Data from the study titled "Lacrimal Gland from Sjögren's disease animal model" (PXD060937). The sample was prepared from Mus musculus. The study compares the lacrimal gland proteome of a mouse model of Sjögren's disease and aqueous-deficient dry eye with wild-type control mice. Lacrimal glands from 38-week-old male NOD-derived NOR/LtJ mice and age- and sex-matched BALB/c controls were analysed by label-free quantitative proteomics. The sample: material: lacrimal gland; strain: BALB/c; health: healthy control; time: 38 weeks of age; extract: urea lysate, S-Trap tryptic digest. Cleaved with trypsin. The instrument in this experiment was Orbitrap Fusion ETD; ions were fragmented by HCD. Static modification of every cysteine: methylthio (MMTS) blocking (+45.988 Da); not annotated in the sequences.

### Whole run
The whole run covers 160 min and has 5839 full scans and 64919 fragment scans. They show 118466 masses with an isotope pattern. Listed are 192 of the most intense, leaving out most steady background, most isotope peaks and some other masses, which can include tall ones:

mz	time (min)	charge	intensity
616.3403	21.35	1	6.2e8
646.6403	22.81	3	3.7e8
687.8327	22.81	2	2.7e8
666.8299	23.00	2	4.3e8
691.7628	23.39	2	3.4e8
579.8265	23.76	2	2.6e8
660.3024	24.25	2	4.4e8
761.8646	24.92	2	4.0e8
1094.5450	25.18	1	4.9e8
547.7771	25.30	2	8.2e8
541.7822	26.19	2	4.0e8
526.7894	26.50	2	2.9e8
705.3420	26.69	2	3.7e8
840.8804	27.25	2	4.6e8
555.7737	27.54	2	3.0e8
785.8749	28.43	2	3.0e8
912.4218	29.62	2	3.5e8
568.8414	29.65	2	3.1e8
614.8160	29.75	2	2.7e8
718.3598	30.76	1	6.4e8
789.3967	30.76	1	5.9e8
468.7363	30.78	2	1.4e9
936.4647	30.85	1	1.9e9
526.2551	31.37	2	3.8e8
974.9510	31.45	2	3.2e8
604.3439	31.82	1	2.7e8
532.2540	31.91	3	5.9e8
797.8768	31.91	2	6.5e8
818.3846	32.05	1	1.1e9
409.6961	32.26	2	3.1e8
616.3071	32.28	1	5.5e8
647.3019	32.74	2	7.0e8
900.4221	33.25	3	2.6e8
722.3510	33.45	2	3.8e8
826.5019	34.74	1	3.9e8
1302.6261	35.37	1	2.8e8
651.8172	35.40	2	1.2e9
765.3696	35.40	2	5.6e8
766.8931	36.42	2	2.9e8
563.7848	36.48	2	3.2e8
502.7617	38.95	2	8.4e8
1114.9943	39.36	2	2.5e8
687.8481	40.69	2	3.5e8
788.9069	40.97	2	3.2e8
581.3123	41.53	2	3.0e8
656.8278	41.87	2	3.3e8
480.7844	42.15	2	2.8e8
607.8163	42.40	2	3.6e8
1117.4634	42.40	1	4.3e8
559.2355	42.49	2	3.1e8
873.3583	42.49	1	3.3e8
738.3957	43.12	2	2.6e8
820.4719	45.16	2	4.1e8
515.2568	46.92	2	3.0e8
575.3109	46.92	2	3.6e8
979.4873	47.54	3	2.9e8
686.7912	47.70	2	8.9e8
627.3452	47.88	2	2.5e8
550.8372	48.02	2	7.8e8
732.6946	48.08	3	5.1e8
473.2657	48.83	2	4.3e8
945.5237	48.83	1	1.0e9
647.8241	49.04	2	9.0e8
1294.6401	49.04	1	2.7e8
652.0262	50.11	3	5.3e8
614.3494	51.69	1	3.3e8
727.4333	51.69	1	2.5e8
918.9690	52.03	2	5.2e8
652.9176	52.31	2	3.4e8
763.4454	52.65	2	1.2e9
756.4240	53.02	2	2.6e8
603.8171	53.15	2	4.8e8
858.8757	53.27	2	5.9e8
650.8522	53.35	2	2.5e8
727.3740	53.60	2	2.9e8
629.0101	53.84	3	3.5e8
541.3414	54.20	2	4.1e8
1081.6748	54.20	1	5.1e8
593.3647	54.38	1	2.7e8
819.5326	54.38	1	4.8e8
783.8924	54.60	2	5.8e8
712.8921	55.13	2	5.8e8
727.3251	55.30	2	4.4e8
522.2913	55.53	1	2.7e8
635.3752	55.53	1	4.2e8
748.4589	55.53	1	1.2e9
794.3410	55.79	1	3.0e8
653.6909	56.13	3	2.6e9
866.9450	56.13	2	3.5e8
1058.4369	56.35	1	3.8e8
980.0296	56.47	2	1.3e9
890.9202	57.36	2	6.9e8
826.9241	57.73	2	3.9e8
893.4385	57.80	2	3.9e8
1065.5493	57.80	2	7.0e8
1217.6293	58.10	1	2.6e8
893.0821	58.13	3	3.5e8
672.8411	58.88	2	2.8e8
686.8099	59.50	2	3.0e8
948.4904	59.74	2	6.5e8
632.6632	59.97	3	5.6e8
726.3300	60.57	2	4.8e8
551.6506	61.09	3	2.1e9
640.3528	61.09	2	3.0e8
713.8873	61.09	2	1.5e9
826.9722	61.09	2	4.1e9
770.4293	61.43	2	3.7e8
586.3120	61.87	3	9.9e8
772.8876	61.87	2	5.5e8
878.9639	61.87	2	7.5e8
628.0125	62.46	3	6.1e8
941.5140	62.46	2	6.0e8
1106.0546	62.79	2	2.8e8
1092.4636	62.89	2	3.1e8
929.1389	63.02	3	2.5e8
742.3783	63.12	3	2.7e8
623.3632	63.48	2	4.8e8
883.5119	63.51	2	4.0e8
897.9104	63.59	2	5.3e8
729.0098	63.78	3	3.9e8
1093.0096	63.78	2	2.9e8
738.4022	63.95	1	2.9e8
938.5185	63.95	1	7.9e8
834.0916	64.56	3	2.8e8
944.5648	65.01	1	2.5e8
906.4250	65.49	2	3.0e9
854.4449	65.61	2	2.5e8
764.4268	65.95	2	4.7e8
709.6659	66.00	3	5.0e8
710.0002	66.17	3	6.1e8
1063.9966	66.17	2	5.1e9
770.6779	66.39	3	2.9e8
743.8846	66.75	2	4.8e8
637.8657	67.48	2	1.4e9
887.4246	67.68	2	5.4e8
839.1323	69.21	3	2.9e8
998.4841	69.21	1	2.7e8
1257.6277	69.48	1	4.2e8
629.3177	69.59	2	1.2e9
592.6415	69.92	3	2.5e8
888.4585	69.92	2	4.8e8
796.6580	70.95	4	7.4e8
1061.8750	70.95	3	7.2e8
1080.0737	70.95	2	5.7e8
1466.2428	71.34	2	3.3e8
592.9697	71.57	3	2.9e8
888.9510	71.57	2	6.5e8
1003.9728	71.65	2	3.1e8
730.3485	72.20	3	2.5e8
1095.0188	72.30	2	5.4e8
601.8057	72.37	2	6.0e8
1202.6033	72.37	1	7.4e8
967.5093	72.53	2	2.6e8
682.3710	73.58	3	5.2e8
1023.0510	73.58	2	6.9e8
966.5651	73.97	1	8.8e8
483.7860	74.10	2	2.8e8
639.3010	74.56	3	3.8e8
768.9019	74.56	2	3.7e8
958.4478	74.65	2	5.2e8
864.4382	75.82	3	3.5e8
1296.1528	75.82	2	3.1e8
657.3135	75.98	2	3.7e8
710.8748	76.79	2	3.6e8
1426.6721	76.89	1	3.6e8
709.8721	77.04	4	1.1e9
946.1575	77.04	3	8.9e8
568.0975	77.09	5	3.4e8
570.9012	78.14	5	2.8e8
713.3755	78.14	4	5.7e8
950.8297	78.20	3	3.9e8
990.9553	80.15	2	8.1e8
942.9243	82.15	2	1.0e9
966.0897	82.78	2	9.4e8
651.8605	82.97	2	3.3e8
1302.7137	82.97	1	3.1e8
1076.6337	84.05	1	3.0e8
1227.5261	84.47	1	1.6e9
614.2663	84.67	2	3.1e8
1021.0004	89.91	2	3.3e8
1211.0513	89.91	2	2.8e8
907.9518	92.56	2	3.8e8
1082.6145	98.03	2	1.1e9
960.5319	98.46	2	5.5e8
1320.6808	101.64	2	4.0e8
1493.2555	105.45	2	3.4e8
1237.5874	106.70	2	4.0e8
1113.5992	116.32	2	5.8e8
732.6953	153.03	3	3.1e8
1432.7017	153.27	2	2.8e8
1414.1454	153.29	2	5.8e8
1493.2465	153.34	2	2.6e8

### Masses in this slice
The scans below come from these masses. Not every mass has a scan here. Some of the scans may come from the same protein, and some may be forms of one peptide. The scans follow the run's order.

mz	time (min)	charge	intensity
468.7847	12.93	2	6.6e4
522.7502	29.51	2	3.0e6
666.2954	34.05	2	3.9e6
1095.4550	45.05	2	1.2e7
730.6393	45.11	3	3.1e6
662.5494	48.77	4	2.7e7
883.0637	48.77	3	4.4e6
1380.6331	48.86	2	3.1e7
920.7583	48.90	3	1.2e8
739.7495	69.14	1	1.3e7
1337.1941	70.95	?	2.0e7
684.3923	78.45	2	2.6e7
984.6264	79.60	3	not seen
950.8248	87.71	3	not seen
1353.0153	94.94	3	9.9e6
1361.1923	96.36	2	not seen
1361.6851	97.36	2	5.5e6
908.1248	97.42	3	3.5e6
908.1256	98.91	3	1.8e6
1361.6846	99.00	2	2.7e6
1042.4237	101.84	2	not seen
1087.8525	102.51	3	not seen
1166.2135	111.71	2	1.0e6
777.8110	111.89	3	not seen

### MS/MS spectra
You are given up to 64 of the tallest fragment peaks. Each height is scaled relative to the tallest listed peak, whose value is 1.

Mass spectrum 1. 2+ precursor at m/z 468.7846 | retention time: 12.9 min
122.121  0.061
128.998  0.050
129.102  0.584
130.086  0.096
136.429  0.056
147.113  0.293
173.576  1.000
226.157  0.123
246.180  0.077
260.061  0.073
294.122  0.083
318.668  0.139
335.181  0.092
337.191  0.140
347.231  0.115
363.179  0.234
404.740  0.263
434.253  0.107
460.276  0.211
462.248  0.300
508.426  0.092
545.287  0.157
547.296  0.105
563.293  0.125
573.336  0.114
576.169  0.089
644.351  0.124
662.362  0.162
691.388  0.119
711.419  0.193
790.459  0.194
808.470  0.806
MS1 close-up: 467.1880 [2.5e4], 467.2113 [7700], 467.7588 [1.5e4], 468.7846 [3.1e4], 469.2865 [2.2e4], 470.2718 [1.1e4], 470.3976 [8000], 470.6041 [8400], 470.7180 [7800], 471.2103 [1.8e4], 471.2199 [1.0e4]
Fragment ions: 147.113: y1+; 246.180: y2+; 347.231: y3+; 711.419: y7+; 808.470: y8+; 404.740: y8++; 226.157: b2+; 691.388: b7+; 790.459: b8+; 129.102: y1-H2O+; 130.086: y1-NH3+; 337.191: b4-NH3+; 460.276: precursor-NH3++; 363.179: internal PGAH; 462.248: internal PGAHV; 563.293: internal PGAHVT
Match: KPGAHVTVK, probability 95%
From: Heterogeneous nuclear ribonucleoproteins A2/B1 (Hnrnpa2b1, O88569)

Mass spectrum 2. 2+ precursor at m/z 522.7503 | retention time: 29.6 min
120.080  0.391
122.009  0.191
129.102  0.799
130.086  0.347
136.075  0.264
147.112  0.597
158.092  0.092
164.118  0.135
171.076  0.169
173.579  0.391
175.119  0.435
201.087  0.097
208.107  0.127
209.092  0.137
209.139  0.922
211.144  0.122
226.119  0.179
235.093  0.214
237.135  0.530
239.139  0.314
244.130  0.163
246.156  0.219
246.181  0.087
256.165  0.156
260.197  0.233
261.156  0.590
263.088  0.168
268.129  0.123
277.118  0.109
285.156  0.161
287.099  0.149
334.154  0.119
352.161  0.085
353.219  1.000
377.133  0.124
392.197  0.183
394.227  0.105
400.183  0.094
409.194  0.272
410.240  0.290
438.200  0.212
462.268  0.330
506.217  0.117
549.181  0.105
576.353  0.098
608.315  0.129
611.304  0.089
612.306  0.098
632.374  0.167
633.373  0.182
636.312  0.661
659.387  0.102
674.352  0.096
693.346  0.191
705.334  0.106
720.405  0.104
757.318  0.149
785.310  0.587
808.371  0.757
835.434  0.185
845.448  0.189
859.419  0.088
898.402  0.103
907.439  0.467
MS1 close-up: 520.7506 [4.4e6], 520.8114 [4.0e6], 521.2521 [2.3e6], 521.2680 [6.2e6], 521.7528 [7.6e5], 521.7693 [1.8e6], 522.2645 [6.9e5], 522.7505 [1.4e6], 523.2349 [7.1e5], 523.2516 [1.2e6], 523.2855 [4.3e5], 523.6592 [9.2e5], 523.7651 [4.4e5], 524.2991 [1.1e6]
Fragment ions: 147.112: y1+; 260.197: y2+; 409.194: y3+; 693.346: y6+; 808.371: y7+; 907.439: y8+; 237.135: b2+; 352.161: b3+; 636.312: b6+; 785.310: b7+; 898.402: b8+; 129.102: y1-H2O+; 130.086: y1-NH3+; 334.154: b3-H2O+; 209.139: a2+; 608.315: a6+; 757.318: a7+; 285.156: internal GNL; 287.099: internal DGN; 377.133: internal NLC; 400.183: internal DGNL
Match: HVDGNLCIK, probability 98%
From: Signal recognition particle 9 kDa protein (Srp9, P49962)

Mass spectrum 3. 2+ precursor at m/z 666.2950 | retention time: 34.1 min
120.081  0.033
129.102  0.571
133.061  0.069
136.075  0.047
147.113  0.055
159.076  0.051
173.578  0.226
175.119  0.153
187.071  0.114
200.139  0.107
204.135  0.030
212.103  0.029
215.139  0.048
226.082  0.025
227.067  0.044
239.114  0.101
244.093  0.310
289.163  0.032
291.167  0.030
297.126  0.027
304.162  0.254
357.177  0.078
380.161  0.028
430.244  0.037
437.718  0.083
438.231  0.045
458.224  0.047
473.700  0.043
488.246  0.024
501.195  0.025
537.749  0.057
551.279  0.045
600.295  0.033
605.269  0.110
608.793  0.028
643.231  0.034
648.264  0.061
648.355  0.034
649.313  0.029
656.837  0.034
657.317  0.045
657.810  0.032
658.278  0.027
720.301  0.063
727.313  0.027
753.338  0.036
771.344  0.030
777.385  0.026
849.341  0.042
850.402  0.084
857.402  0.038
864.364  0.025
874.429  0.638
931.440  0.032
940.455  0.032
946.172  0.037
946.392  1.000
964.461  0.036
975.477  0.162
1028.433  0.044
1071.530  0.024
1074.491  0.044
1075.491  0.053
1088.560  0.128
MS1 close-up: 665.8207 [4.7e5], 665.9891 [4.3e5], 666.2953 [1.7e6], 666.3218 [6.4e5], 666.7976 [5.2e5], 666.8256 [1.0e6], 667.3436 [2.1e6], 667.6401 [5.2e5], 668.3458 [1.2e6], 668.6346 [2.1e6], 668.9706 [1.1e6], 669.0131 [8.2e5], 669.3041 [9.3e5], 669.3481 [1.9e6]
Fragment ions: 175.119: y1+; 304.162: y2+; 605.269: y4+; 720.301: y5+; 849.341: y6+; 946.392: y7+; 473.700: y7++; 1074.491: y8+; 537.749: y8++; 608.793: y10++; 187.071: b2+; 1028.433: b9+; 159.076: a2+; 1075.491: y8+ iso1
Match: DAAKPEDWDER, probability 99%
From: Calreticulin (Calr, P14211)

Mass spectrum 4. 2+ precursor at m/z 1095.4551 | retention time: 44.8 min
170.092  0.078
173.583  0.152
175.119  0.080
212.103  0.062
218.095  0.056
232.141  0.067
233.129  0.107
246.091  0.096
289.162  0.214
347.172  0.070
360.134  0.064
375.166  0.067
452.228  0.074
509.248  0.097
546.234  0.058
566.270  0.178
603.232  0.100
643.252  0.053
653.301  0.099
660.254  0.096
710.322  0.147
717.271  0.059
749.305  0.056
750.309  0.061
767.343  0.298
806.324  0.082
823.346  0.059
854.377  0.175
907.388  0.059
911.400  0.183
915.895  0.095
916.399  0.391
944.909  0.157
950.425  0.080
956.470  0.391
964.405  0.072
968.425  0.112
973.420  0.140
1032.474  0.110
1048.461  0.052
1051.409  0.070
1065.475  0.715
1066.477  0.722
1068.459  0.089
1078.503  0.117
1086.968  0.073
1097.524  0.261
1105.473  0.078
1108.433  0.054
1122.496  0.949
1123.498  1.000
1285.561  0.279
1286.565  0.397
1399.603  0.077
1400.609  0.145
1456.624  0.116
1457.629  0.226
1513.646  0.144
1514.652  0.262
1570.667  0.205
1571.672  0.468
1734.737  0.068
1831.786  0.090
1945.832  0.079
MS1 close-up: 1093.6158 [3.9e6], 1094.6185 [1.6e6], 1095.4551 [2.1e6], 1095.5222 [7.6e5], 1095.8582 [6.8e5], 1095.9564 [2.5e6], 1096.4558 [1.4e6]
Fragment ions: 175.119: y1+; 232.141: y2+; 289.162: y3+; 452.228: y4+; 509.248: y5+; 566.270: y6+; 653.301: y7+; 710.322: y8+; 767.343: y9+; 854.377: y10+; 911.400: y11+; 968.425: y12+; 1065.475: y13+; 1122.496: y14+; 1285.561: y15+; 1399.603: y16+; 1456.624: y17+; 1513.646: y18+; 1570.667: y19+; 915.895: y21++; 246.091: b2+; 360.134: b4+; 1105.473: y14-NH3+; 907.388: y21-NH3++; 964.405: y23-NH3++; 717.271: b8-NH3+; 218.095: a2+; 212.103: internal GGP; 375.166: internal GGPY; 546.234: internal PYGGGN; 1066.477: y13+ iso1; 1123.498: y14+ iso1; 1286.565: y15+ iso1; 1514.652: y18+ iso1
Match: NMGGPYGGGNYGPGGSGGSGGYGGR, probability 99%
From: Heterogeneous nuclear ribonucleoproteins A2/B1 (Hnrnpa2b1, O88569)

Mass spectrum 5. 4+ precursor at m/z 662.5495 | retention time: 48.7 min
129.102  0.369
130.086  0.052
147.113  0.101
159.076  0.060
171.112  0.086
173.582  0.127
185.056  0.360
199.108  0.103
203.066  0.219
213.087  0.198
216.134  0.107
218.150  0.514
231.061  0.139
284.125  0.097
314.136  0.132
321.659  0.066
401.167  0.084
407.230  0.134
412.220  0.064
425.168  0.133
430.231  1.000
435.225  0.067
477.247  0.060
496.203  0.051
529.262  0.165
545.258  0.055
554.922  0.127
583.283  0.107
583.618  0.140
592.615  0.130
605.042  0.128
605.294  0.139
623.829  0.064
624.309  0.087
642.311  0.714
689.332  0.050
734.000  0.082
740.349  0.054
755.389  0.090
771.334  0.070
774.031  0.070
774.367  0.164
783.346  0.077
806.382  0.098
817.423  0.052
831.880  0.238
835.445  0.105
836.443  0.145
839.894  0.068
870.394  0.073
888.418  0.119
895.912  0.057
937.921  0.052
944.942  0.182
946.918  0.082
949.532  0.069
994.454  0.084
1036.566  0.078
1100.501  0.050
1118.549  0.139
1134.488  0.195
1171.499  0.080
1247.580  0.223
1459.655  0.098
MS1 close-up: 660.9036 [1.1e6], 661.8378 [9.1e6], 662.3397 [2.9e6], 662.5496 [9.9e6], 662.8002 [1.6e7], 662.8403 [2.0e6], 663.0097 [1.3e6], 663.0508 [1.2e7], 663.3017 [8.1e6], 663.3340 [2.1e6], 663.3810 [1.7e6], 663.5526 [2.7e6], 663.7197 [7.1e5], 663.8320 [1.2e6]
Fragment ions: 147.113: y1+; 218.150: y2+; 430.231: y4+; 545.258: y5+; 642.311: y6+; 321.659: y6++; 755.389: y7+; 1118.549: y10+; 623.829: y11++; 944.942: y16++; 740.349: y19+++; 774.031: y20+++; 806.382: y21+++; 605.042: y21++++; 231.061: b2+; 129.102: y1-H2O+; 130.086: y1-NH3+; 412.220: y4-H2O+; 203.066: a2+; 171.112: internal PT-CO; 199.108: internal PT; 213.087: internal DP; 216.134: internal SK; 284.125: internal PDA; 314.136: internal DPT; 401.167: internal PTDS; 425.168: internal PDPD; 477.247: internal PEHI; 496.203: internal PDPDA; 529.262: internal PTDSK; 771.334: internal PEDWDK; 605.294: y21++++ iso1; 774.367: y20+++ iso1
Match: DDPTDSKPEDWDKPEHIPDPDAK, probability 99%
From: Calreticulin (Calr, P14211)

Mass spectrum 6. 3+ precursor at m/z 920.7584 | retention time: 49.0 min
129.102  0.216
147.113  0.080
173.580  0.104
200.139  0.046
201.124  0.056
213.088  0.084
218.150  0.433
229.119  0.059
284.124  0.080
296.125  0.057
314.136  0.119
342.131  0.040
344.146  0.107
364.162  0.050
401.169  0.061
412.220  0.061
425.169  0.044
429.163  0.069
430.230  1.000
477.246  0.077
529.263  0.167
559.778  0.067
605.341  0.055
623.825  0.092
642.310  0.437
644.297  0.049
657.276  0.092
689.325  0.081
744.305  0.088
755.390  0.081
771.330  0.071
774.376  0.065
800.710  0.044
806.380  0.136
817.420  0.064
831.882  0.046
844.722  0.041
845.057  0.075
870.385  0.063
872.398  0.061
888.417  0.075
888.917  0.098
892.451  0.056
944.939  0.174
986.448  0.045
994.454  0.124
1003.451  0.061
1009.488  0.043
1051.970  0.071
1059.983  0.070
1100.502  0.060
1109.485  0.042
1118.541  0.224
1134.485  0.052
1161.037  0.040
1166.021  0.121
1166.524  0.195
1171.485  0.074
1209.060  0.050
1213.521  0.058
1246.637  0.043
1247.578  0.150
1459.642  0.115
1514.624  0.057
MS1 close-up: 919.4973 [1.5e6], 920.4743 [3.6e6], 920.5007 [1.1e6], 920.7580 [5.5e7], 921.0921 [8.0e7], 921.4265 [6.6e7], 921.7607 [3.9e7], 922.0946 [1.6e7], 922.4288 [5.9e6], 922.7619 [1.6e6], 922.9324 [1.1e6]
Relative to scan 5, this peptide measures about 113.08 Da heavier. The peaks in common include scan 5's y2+, y4+, y6+, y7+, y10+, y11++, y16++ and y21+++. Moved by the same mass: scan 5's b2+ to 344.146 (b3+ here).
Fragment ions: 147.113: y1+; 218.150: y2+; 430.230: y4+; 642.310: y6+; 755.390: y7+; 892.451: y8+; 1118.541: y10+; 559.778: y10++; 1246.637: y11+; 623.825: y11++; 774.376: y13++; 831.882: y14++; 944.939: y16++; 1209.060: y21++; 806.380: y21+++; 844.722: y22+++; 229.119: b2+; 344.146: b3+; 657.276: b6+; 744.305: b7+; 872.398: b8+; 1213.521: b11+; 1514.624: b13+; 870.385: b15++; 1003.451: b17++; 1059.983: b18++; 1166.021: b20++; 129.102: y1-H2O+; 200.139: y2-H2O+; 412.220: y4-H2O+; 201.124: a2+; 213.088: internal DP; 284.124: internal PDA; 296.125: internal DPT-H2O; 314.136: internal DPT; 342.131: internal PED; 364.162: internal PEH; 401.169: internal PTDS; 425.169: internal PDPD; 429.163: internal DDPT; 477.246: internal PEHI; 529.263: internal PTDSK; 689.325: internal PEHIPD; 771.330: internal PEDWDK; 845.057: y22+++ iso1; 1166.524: b20++ iso1
Match: IDDPTDSKPEDWDKPEHIPDPDAK, probability 99%
From: Calreticulin (Calr, P14211)

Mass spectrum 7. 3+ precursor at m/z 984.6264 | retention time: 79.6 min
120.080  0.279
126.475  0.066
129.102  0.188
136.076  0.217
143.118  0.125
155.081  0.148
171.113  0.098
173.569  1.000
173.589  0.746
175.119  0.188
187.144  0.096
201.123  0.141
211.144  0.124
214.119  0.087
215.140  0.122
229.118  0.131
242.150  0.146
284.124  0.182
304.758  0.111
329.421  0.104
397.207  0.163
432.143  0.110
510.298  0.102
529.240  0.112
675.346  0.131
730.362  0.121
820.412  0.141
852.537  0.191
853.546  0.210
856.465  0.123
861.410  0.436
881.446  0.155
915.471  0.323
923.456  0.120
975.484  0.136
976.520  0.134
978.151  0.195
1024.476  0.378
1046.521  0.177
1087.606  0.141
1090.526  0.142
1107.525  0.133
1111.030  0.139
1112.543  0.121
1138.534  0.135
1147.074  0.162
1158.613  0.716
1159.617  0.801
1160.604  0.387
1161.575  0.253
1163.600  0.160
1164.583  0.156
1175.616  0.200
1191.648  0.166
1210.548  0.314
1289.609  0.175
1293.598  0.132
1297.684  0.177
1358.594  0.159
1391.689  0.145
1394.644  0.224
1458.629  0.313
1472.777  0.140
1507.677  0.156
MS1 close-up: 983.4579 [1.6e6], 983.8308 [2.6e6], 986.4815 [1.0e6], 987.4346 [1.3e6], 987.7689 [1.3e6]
Fragment ions: none
Match: unassigned

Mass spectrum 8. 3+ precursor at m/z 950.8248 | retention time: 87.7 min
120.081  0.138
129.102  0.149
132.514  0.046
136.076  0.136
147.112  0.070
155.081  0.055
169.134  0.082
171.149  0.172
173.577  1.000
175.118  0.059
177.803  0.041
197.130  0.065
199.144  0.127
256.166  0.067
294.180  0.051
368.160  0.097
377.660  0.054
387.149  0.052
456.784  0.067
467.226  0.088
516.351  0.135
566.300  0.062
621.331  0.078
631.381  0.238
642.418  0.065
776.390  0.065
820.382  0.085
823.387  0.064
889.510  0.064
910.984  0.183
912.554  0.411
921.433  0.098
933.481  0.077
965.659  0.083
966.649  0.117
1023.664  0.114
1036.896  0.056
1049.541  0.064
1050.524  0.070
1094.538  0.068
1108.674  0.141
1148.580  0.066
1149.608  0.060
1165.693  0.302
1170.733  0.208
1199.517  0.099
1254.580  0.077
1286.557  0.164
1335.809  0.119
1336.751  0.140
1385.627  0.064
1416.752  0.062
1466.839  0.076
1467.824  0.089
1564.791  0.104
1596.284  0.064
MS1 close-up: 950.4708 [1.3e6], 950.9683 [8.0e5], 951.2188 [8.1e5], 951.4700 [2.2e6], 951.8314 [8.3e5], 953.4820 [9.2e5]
Fragment ions: 147.112: y1+; 516.351: y5+; 631.381: y6+; 912.554: y9+; 456.784: y9++; 1108.674: y11+; 1165.693: y12+; 1335.809: y14+; 1466.839: y15+; 889.510: y18++; 199.144: b2+; 256.166: b3+; 566.300: b5+; 129.102: y1-H2O+; 171.149: a2+; 294.180: internal PVP; 368.160: internal GYF; 120.081: imm. F; 136.076: imm. Y
Match: VVGYFVSGCDPTIMGIGPVPAIN[+0.9840]GALKK, probability 90%
From: 3-ketoacyl-CoA thiolase, mitochondrial (Acaa2, Q8BWT1)

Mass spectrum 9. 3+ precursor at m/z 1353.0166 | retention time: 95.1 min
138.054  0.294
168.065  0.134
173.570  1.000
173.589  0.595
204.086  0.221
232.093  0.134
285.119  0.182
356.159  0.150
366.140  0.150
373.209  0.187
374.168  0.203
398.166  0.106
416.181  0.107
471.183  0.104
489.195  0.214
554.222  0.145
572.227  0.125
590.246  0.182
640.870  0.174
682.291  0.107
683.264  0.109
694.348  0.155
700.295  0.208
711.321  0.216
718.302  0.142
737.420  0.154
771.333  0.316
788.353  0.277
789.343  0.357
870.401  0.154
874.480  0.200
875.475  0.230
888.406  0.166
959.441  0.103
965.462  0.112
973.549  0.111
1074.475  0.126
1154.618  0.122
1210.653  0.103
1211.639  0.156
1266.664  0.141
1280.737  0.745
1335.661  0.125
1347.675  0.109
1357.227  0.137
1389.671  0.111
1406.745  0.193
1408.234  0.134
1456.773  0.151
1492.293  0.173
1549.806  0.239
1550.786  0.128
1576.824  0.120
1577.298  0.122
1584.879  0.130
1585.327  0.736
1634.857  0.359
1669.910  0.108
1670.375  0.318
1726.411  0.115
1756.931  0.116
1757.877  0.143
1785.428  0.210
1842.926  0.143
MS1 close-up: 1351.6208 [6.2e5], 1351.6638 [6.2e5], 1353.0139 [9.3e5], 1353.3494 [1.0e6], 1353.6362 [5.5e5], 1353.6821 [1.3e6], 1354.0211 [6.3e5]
Fragment ions: 737.420: y7+; 874.480: y8+; 973.549: y9+; 1280.737: y12+; 640.870: y12++; 1210.653: y22++; 1456.773: y26++; 1492.293: y27++; 1549.806: y28++; 1585.327: y29++; 1634.857: y30++; 1670.375: y31++; 232.093: b3+; 374.168: b5+; 489.195: b6+; 590.246: b7+; 718.302: b8+; 789.343: b9+; 888.406: b10+; 959.441: b11+; 1074.475: b12+; 1266.664: y23-NH3++; 1576.824: y29-NH3++; 285.119: b4-H2O+; 356.159: b5-H2O+; 471.183: b6-H2O+; 572.227: b7-H2O+; 700.295: b8-H2O+; 771.333: b9-H2O+; 870.401: b10-H2O+; 416.181: internal ADTQ
Match: SGSAADTQAVADAVTYQ[+0.9840]LGFHSIELNEPPLVHTAASLFK, probability 50%; alternatively SGSAADTQAVADAVTYQLGFHSIELN[+0.9840]EPPLVHTAASLFK, probability 25%
Too few site-determining ions to place the modification firmly.
From: Proteasome subunit beta type-6 (Psmb6, Q60692), if the peptide is right

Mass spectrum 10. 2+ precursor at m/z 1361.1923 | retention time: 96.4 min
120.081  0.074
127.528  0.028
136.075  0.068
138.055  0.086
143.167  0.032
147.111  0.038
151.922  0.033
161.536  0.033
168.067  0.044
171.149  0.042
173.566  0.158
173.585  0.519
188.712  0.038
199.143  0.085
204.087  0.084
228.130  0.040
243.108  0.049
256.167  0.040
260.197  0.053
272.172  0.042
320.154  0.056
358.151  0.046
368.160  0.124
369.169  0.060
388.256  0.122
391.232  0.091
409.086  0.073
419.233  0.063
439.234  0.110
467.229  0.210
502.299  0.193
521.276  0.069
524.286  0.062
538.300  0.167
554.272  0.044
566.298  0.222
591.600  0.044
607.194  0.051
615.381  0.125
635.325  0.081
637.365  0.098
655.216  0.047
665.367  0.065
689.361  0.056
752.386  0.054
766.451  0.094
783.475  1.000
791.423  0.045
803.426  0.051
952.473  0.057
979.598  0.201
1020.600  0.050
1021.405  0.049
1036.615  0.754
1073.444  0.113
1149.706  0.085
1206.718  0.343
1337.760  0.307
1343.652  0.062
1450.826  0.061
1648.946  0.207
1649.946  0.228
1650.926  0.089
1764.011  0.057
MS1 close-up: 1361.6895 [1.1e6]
Compared with scan 8, this peptide measures about 129.08 Da lighter. Recurring here: that scan's b2+, b3+, b5+ and y1+. Moved by the same mass: scan 8's y6+ to 502.299 (y5+ here), y9+ to 783.475 (y8+ here), y11+ to 979.598 (y10+ here), y12+ to 1036.615 (y11+ here), y14+ to 1206.718 (y13+ here).
Fragment ions: 147.111: y1+; 260.197: y2+; 388.256: y4+; 502.299: y5+; 615.381: y6+; 783.475: y8+; 979.598: y10+; 1036.615: y11+; 1149.706: y12+; 1206.718: y13+; 1337.760: y14+; 1450.826: y15+; 1648.946: y17+; 199.143: b2+; 256.167: b3+; 419.233: b4+; 566.298: b5+; 665.367: b6+; 1073.444: b10+; 766.451: y8-NH3+; 171.149: a2+; 391.232: a4+; 538.300: a5+; 243.108: internal NGA; 368.160: internal GYF; 409.086: internal SGCD; 467.229: internal VGYF; 524.286: internal PAINGA; 120.081: imm. F; 136.075: imm. Y; 1649.946: y17+ iso1
Match: VVGYFVSGCDPTIMGIGPVPAINGALK, probability 99%
From: 3-ketoacyl-CoA thiolase, mitochondrial (Acaa2, Q8BWT1)

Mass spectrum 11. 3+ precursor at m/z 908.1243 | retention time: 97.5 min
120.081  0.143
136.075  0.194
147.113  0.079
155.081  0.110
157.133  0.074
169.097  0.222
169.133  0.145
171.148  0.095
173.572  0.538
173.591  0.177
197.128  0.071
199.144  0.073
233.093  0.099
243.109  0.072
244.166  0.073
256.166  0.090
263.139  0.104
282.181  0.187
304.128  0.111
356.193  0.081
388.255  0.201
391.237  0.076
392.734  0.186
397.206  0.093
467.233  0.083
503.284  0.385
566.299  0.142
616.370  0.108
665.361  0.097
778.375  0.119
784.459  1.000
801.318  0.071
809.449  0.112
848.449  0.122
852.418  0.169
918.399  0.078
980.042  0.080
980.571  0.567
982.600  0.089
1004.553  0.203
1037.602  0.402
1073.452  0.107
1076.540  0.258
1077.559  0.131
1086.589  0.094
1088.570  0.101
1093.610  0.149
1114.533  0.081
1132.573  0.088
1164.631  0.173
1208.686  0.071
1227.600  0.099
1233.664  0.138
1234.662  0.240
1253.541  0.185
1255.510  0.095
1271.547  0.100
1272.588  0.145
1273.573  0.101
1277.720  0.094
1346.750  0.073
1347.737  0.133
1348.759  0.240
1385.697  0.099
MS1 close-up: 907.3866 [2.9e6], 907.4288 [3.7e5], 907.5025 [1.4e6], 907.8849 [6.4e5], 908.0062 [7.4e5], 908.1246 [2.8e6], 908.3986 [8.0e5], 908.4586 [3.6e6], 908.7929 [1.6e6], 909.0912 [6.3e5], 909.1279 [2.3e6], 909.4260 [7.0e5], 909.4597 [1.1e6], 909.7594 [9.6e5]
Against scan 10, the neutral mass is about 0.98 Da heavier. Recurring here: that scan's b2+, b3+, b5+, b6+, b10+, y1+ and y4+. Moved by the same mass: that scan's y5+ to 503.284, y6+ to 616.370, y8+ to 784.459, y10+ to 980.571, y11+ to 1037.602.
Fragment ions: 147.113: y1+; 388.255: y4+; 503.284: y5+; 616.370: y6+; 784.459: y8+; 392.734: y8++; 980.571: y10+; 1037.602: y11+; 199.144: b2+; 256.166: b3+; 566.299: b5+; 665.361: b6+; 1073.452: b10+; 1271.547: b12+; 1253.541: b12-H2O+; 171.148: a2+; 155.081: internal GP; 169.097: internal PA; 169.133: internal PV-CO; 197.128: internal PV; 282.181: internal PAI; 397.206: internal PAIN[+0.9840]; 467.233: internal VGYF; 120.081: imm. F; 136.075: imm. Y
Match: VVGYFVSGCDPTIMGIGPVPAIN[+0.9840]GALK, probability 99%
From: 3-ketoacyl-CoA thiolase, mitochondrial (Acaa2, Q8BWT1)

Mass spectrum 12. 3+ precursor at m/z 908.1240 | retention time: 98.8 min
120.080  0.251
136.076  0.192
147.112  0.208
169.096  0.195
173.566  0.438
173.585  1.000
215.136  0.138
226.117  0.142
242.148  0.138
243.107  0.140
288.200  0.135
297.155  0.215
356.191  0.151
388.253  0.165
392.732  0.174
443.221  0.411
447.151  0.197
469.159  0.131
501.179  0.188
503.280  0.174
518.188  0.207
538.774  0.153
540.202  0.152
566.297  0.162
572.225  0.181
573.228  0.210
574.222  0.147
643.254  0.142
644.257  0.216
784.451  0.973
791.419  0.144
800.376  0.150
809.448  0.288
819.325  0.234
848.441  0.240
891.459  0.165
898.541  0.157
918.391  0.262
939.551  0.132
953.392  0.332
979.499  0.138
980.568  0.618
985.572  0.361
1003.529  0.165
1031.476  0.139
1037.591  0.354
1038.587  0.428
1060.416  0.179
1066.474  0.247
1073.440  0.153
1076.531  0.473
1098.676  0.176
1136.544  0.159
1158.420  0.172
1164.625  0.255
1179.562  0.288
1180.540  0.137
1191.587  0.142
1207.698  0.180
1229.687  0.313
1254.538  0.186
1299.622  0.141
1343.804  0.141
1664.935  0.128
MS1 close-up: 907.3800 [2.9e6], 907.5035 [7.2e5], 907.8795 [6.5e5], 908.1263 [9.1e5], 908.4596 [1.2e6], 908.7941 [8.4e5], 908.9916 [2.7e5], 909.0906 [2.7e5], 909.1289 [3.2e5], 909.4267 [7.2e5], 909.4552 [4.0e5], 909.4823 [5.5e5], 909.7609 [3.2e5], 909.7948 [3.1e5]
The same precursor as scan 11. Recurring here: that scan's b10+, y1+, y4+, y5+, y8+, y8++, y10+ and y11+.
Fragment ions: 147.112: y1+; 388.253: y4+; 503.280: y5+; 784.451: y8+; 392.732: y8++; 980.568: y10+; 1037.591: y11+; 1207.698: y13+; 566.297: b5+; 1073.440: b10+; 242.148: internal GAL; 120.080: imm. F; 136.076: imm. Y; 1038.587: y11+ iso1
Match: VVGYFVSGCDPTIMGIGPVPAIN[+0.9840]GALK, probability 90%
From: 3-ketoacyl-CoA thiolase, mitochondrial (Acaa2, Q8BWT1)

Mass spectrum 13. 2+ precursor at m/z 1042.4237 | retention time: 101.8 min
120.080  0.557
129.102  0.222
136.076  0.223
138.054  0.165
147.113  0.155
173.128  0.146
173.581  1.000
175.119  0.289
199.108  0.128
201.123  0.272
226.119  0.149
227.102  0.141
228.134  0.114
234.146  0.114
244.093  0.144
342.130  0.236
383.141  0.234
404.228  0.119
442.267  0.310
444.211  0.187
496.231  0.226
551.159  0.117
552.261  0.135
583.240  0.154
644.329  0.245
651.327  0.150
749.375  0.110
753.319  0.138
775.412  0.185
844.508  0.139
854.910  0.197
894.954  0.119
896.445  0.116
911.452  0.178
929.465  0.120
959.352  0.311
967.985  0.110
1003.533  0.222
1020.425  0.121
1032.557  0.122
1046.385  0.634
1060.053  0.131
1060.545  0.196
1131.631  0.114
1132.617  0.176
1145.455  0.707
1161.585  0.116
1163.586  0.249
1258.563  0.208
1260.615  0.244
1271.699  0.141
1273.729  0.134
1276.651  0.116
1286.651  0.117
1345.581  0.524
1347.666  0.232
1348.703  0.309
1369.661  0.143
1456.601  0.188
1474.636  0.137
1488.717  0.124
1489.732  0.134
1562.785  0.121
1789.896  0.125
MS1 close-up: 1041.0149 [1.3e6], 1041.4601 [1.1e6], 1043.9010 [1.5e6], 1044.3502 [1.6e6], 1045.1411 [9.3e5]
Fragment ions: 147.113: y1+; 234.146: y2+; 383.141: y3+; 496.231: y4+; 753.319: y6+; 959.352: y8+; 1046.385: y9+; 1145.455: y10+; 1258.563: y11+; 1345.581: y12+; 129.102: y1-H2O+; 1456.601: y13-NH3+; 120.080: imm. F
Match: LCGSGFQSIVSGCQEICSK, probability 99%
From: 3-ketoacyl-CoA thiolase, mitochondrial (Acaa2, Q8BWT1)

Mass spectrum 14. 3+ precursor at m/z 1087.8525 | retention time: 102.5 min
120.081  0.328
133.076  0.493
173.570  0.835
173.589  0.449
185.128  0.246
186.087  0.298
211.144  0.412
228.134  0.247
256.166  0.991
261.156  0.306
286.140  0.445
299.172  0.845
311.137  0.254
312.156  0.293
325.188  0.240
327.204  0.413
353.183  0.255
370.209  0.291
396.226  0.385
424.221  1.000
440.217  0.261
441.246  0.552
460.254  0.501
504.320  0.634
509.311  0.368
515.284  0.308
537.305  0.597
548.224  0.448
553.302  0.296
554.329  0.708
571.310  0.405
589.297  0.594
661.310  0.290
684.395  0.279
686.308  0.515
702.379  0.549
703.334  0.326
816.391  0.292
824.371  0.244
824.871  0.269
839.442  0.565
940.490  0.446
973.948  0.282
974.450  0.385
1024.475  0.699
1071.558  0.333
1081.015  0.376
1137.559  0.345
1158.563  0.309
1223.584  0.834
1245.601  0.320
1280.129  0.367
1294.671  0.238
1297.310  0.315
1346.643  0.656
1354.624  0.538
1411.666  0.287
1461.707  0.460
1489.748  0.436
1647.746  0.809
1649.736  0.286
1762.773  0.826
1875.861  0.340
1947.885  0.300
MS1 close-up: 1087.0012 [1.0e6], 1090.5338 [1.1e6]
Fragment ions: 261.156: y2+; 460.254: y4+; 589.297: y5+; 702.379: y6+; 839.442: y7+; 940.490: y8+; 1158.563: y10+; 1245.601: y11+; 1346.643: y12+; 1647.746: y15+; 824.371: y15++; 1762.773: y16+; 1875.861: y17+; 973.948: y18++; 1024.475: y19++; 1081.015: y20++; 1137.559: y21++; 1223.584: y23++; 1280.129: y24++; 1354.624: y25++; 256.166: b3+; 327.204: b4+; 441.246: b5+; 554.329: b6+; 703.334: b7+; 424.221: b5-NH3+; 537.305: b6-NH3+; 686.308: b7-NH3+; 185.128: internal AI; 186.087: internal AN; 228.134: internal NL; 286.140: internal IGD; 299.172: internal IAN; 370.209: internal AIAN; 824.871: y15++ iso1; 974.450: y18++ iso1
Match: AAIANLCIGDLITAIDGEDTSSMTHLEAQNK, probability 99%
From: PDZ and LIM domain protein 1 (Pdlim1, O70400)

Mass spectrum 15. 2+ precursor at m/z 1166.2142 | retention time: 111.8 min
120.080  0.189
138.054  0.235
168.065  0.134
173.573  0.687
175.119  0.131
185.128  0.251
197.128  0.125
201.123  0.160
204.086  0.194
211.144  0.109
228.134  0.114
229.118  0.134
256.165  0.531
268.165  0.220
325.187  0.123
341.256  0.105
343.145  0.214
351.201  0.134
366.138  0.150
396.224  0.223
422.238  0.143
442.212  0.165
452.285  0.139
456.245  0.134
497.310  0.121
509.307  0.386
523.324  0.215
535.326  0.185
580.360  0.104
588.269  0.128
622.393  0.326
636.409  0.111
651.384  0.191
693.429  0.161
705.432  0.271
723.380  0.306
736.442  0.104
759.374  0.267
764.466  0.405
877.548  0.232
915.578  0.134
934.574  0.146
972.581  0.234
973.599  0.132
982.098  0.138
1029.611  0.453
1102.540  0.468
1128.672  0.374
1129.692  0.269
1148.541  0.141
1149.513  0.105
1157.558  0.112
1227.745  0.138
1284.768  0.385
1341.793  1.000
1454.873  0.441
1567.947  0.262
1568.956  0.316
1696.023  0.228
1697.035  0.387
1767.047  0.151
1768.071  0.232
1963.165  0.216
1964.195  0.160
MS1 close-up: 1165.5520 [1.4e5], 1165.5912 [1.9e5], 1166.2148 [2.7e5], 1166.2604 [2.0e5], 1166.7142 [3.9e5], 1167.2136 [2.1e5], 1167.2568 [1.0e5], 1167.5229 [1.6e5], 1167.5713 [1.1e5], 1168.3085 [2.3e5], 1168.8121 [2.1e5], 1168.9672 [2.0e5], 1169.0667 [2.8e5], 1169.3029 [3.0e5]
Fragment ions: 351.201: y3+; 422.238: y4+; 535.326: y5+; 705.432: y7+; 915.578: y9+; 972.581: y10+; 1029.611: y11+; 1128.672: y12+; 1227.745: y13+; 1284.768: y14+; 1341.793: y15+; 1454.873: y16+; 1567.947: y17+; 1696.023: y19+; 1767.047: y20+; 1963.165: y22+; 982.098: y22++; 185.128: b2+; 256.165: b3+; 636.409: b7+; 693.429: b8+; 764.466: b9+; 877.548: b10+; 197.128: internal PV; 211.144: internal LP; 228.134: internal VAG; 268.165: internal PVA; 325.187: internal PVAG; 396.224: internal PVAGA; 509.307: internal PVAGAL; 120.080: imm. F; 1568.956: y17+ iso1; 1697.035: y19+ iso1
Match: LAALPVAGALIGGVVGGPIGLLAGFK, probability 99%
From: Syntaxin-17 (Stx17, Q9D0I4)

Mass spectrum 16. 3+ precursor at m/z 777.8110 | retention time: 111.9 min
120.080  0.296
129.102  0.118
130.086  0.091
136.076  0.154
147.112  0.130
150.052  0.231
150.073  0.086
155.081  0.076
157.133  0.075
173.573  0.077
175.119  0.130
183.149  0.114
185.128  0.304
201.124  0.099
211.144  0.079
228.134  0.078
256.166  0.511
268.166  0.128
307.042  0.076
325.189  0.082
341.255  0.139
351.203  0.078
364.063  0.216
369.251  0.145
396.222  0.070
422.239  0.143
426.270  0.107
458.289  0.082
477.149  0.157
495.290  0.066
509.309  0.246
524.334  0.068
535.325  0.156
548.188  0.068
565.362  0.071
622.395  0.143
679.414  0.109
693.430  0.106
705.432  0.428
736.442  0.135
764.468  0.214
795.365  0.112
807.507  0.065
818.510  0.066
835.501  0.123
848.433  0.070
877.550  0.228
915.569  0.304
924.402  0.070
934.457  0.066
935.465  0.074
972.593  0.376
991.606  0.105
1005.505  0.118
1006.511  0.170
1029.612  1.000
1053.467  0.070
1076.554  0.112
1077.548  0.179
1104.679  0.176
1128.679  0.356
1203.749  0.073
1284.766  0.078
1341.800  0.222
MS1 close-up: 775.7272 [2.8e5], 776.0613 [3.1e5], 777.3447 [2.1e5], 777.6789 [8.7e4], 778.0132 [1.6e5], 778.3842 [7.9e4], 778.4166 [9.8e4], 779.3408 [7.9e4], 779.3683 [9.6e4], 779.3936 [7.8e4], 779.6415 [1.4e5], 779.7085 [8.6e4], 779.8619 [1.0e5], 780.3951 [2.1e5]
The same neutral mass as scan 15, at another charge and at about the same time. The peaks in common include scan 15's y5+, y7+, y9+, y10+, y11+, y12+, y14+ and y15+.
Fragment ions: 147.112: y1+; 351.203: y3+; 422.239: y4+; 535.325: y5+; 268.166: y5++; 705.432: y7+; 818.510: y8+; 915.569: y9+; 458.289: y9++; 972.593: y10+; 1029.612: y11+; 1128.679: y12+; 1284.766: y14+; 1341.800: y15+; 185.128: b2+; 256.166: b3+; 369.251: b4+; 693.430: b8+; 764.468: b9+; 877.550: b10+; 1104.679: b13+; 1203.749: b14+; 129.102: y1-H2O+; 130.086: y1-NH3+; 157.133: a2+; 341.255: a4+; 155.081: internal GP; 183.149: internal LP-CO; 211.144: internal LP; 228.134: internal VAG; 325.189: internal PVAG; 396.222: internal PVAGA; 509.309: internal PVAGAL; 120.080: imm. F
Match: LAALPVAGALIGGVVGGPIGLLAGFK, probability 99%
From: Syntaxin-17 (Stx17, Q9D0I4)

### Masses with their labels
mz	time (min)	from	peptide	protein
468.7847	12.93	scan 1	KPGAHVTVK	Hnrnpa2b1
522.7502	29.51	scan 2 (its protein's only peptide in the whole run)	HVDGNLCIK	Srp9 (rests on one peptide)
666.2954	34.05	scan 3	DAAKPEDWDER	Calr
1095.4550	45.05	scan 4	NMGGPYGGGNYGPGGSGGSGGYGGR	Hnrnpa2b1
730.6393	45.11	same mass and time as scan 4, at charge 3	NMGGPYGGGNYGPGGSGGSGGYGGR	Hnrnpa2b1
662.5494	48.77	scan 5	DDPTDSKPEDWDKPEHIPDPDAK	Calr
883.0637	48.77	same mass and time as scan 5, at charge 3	DDPTDSKPEDWDKPEHIPDPDAK	Calr
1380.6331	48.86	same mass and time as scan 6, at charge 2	IDDPTDSKPEDWDKPEHIPDPDAK	Calr
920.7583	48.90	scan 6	IDDPTDSKPEDWDKPEHIPDPDAK	Calr
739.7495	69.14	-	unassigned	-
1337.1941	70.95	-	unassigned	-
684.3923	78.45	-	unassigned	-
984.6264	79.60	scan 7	unassigned	-
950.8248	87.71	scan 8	VVGYFVSGCDPTIMGIGPVPAIN[+0.9840]GALKK	Acaa2
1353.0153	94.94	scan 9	SGSAADTQAVADAVTYQ[+0.9840]LGFHSIELNEPPLVHTAASLFK (uncertain)	Psmb6, if the peptide is right
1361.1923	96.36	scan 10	VVGYFVSGCDPTIMGIGPVPAINGALK	Acaa2
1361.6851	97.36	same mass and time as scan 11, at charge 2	VVGYFVSGCDPTIMGIGPVPAIN[+0.9840]GALK	Acaa2
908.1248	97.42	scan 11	VVGYFVSGCDPTIMGIGPVPAIN[+0.9840]GALK	Acaa2
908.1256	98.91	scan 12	VVGYFVSGCDPTIMGIGPVPAIN[+0.9840]GALK	Acaa2
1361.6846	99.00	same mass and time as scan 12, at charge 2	VVGYFVSGCDPTIMGIGPVPAIN[+0.9840]GALK	Acaa2
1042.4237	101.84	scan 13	LCGSGFQSIVSGCQEICSK	Acaa2
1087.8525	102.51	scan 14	AAIANLCIGDLITAIDGEDTSSMTHLEAQNK	Pdlim1
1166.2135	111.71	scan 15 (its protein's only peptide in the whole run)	LAALPVAGALIGGVVGGPIGLLAGFK	Stx17 (rests on one peptide)
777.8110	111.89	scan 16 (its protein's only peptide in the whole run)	LAALPVAGALIGGVVGGPIGLLAGFK	Stx17 (rests on one peptide)

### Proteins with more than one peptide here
- Scans 1 and 4: 2 peptides of Heterogeneous nuclear ribonucleoproteins A2/B1 (Hnrnpa2b1, O88569). These scans cover residues 104-112 and 326-350 of its 353 residues.
- Scans 3, 5 and 6: 3 peptides of Calreticulin (Calr, P14211). These scans cover residues 212-222 and 225-248 of its 416 residues.
- Scans 8, 10, 11, 12 and 13: 3 peptides of 3-ketoacyl-CoA thiolase, mitochondrial (Acaa2, Q8BWT1). These scans cover residues 91-109 and 279-306 of its 397 residues.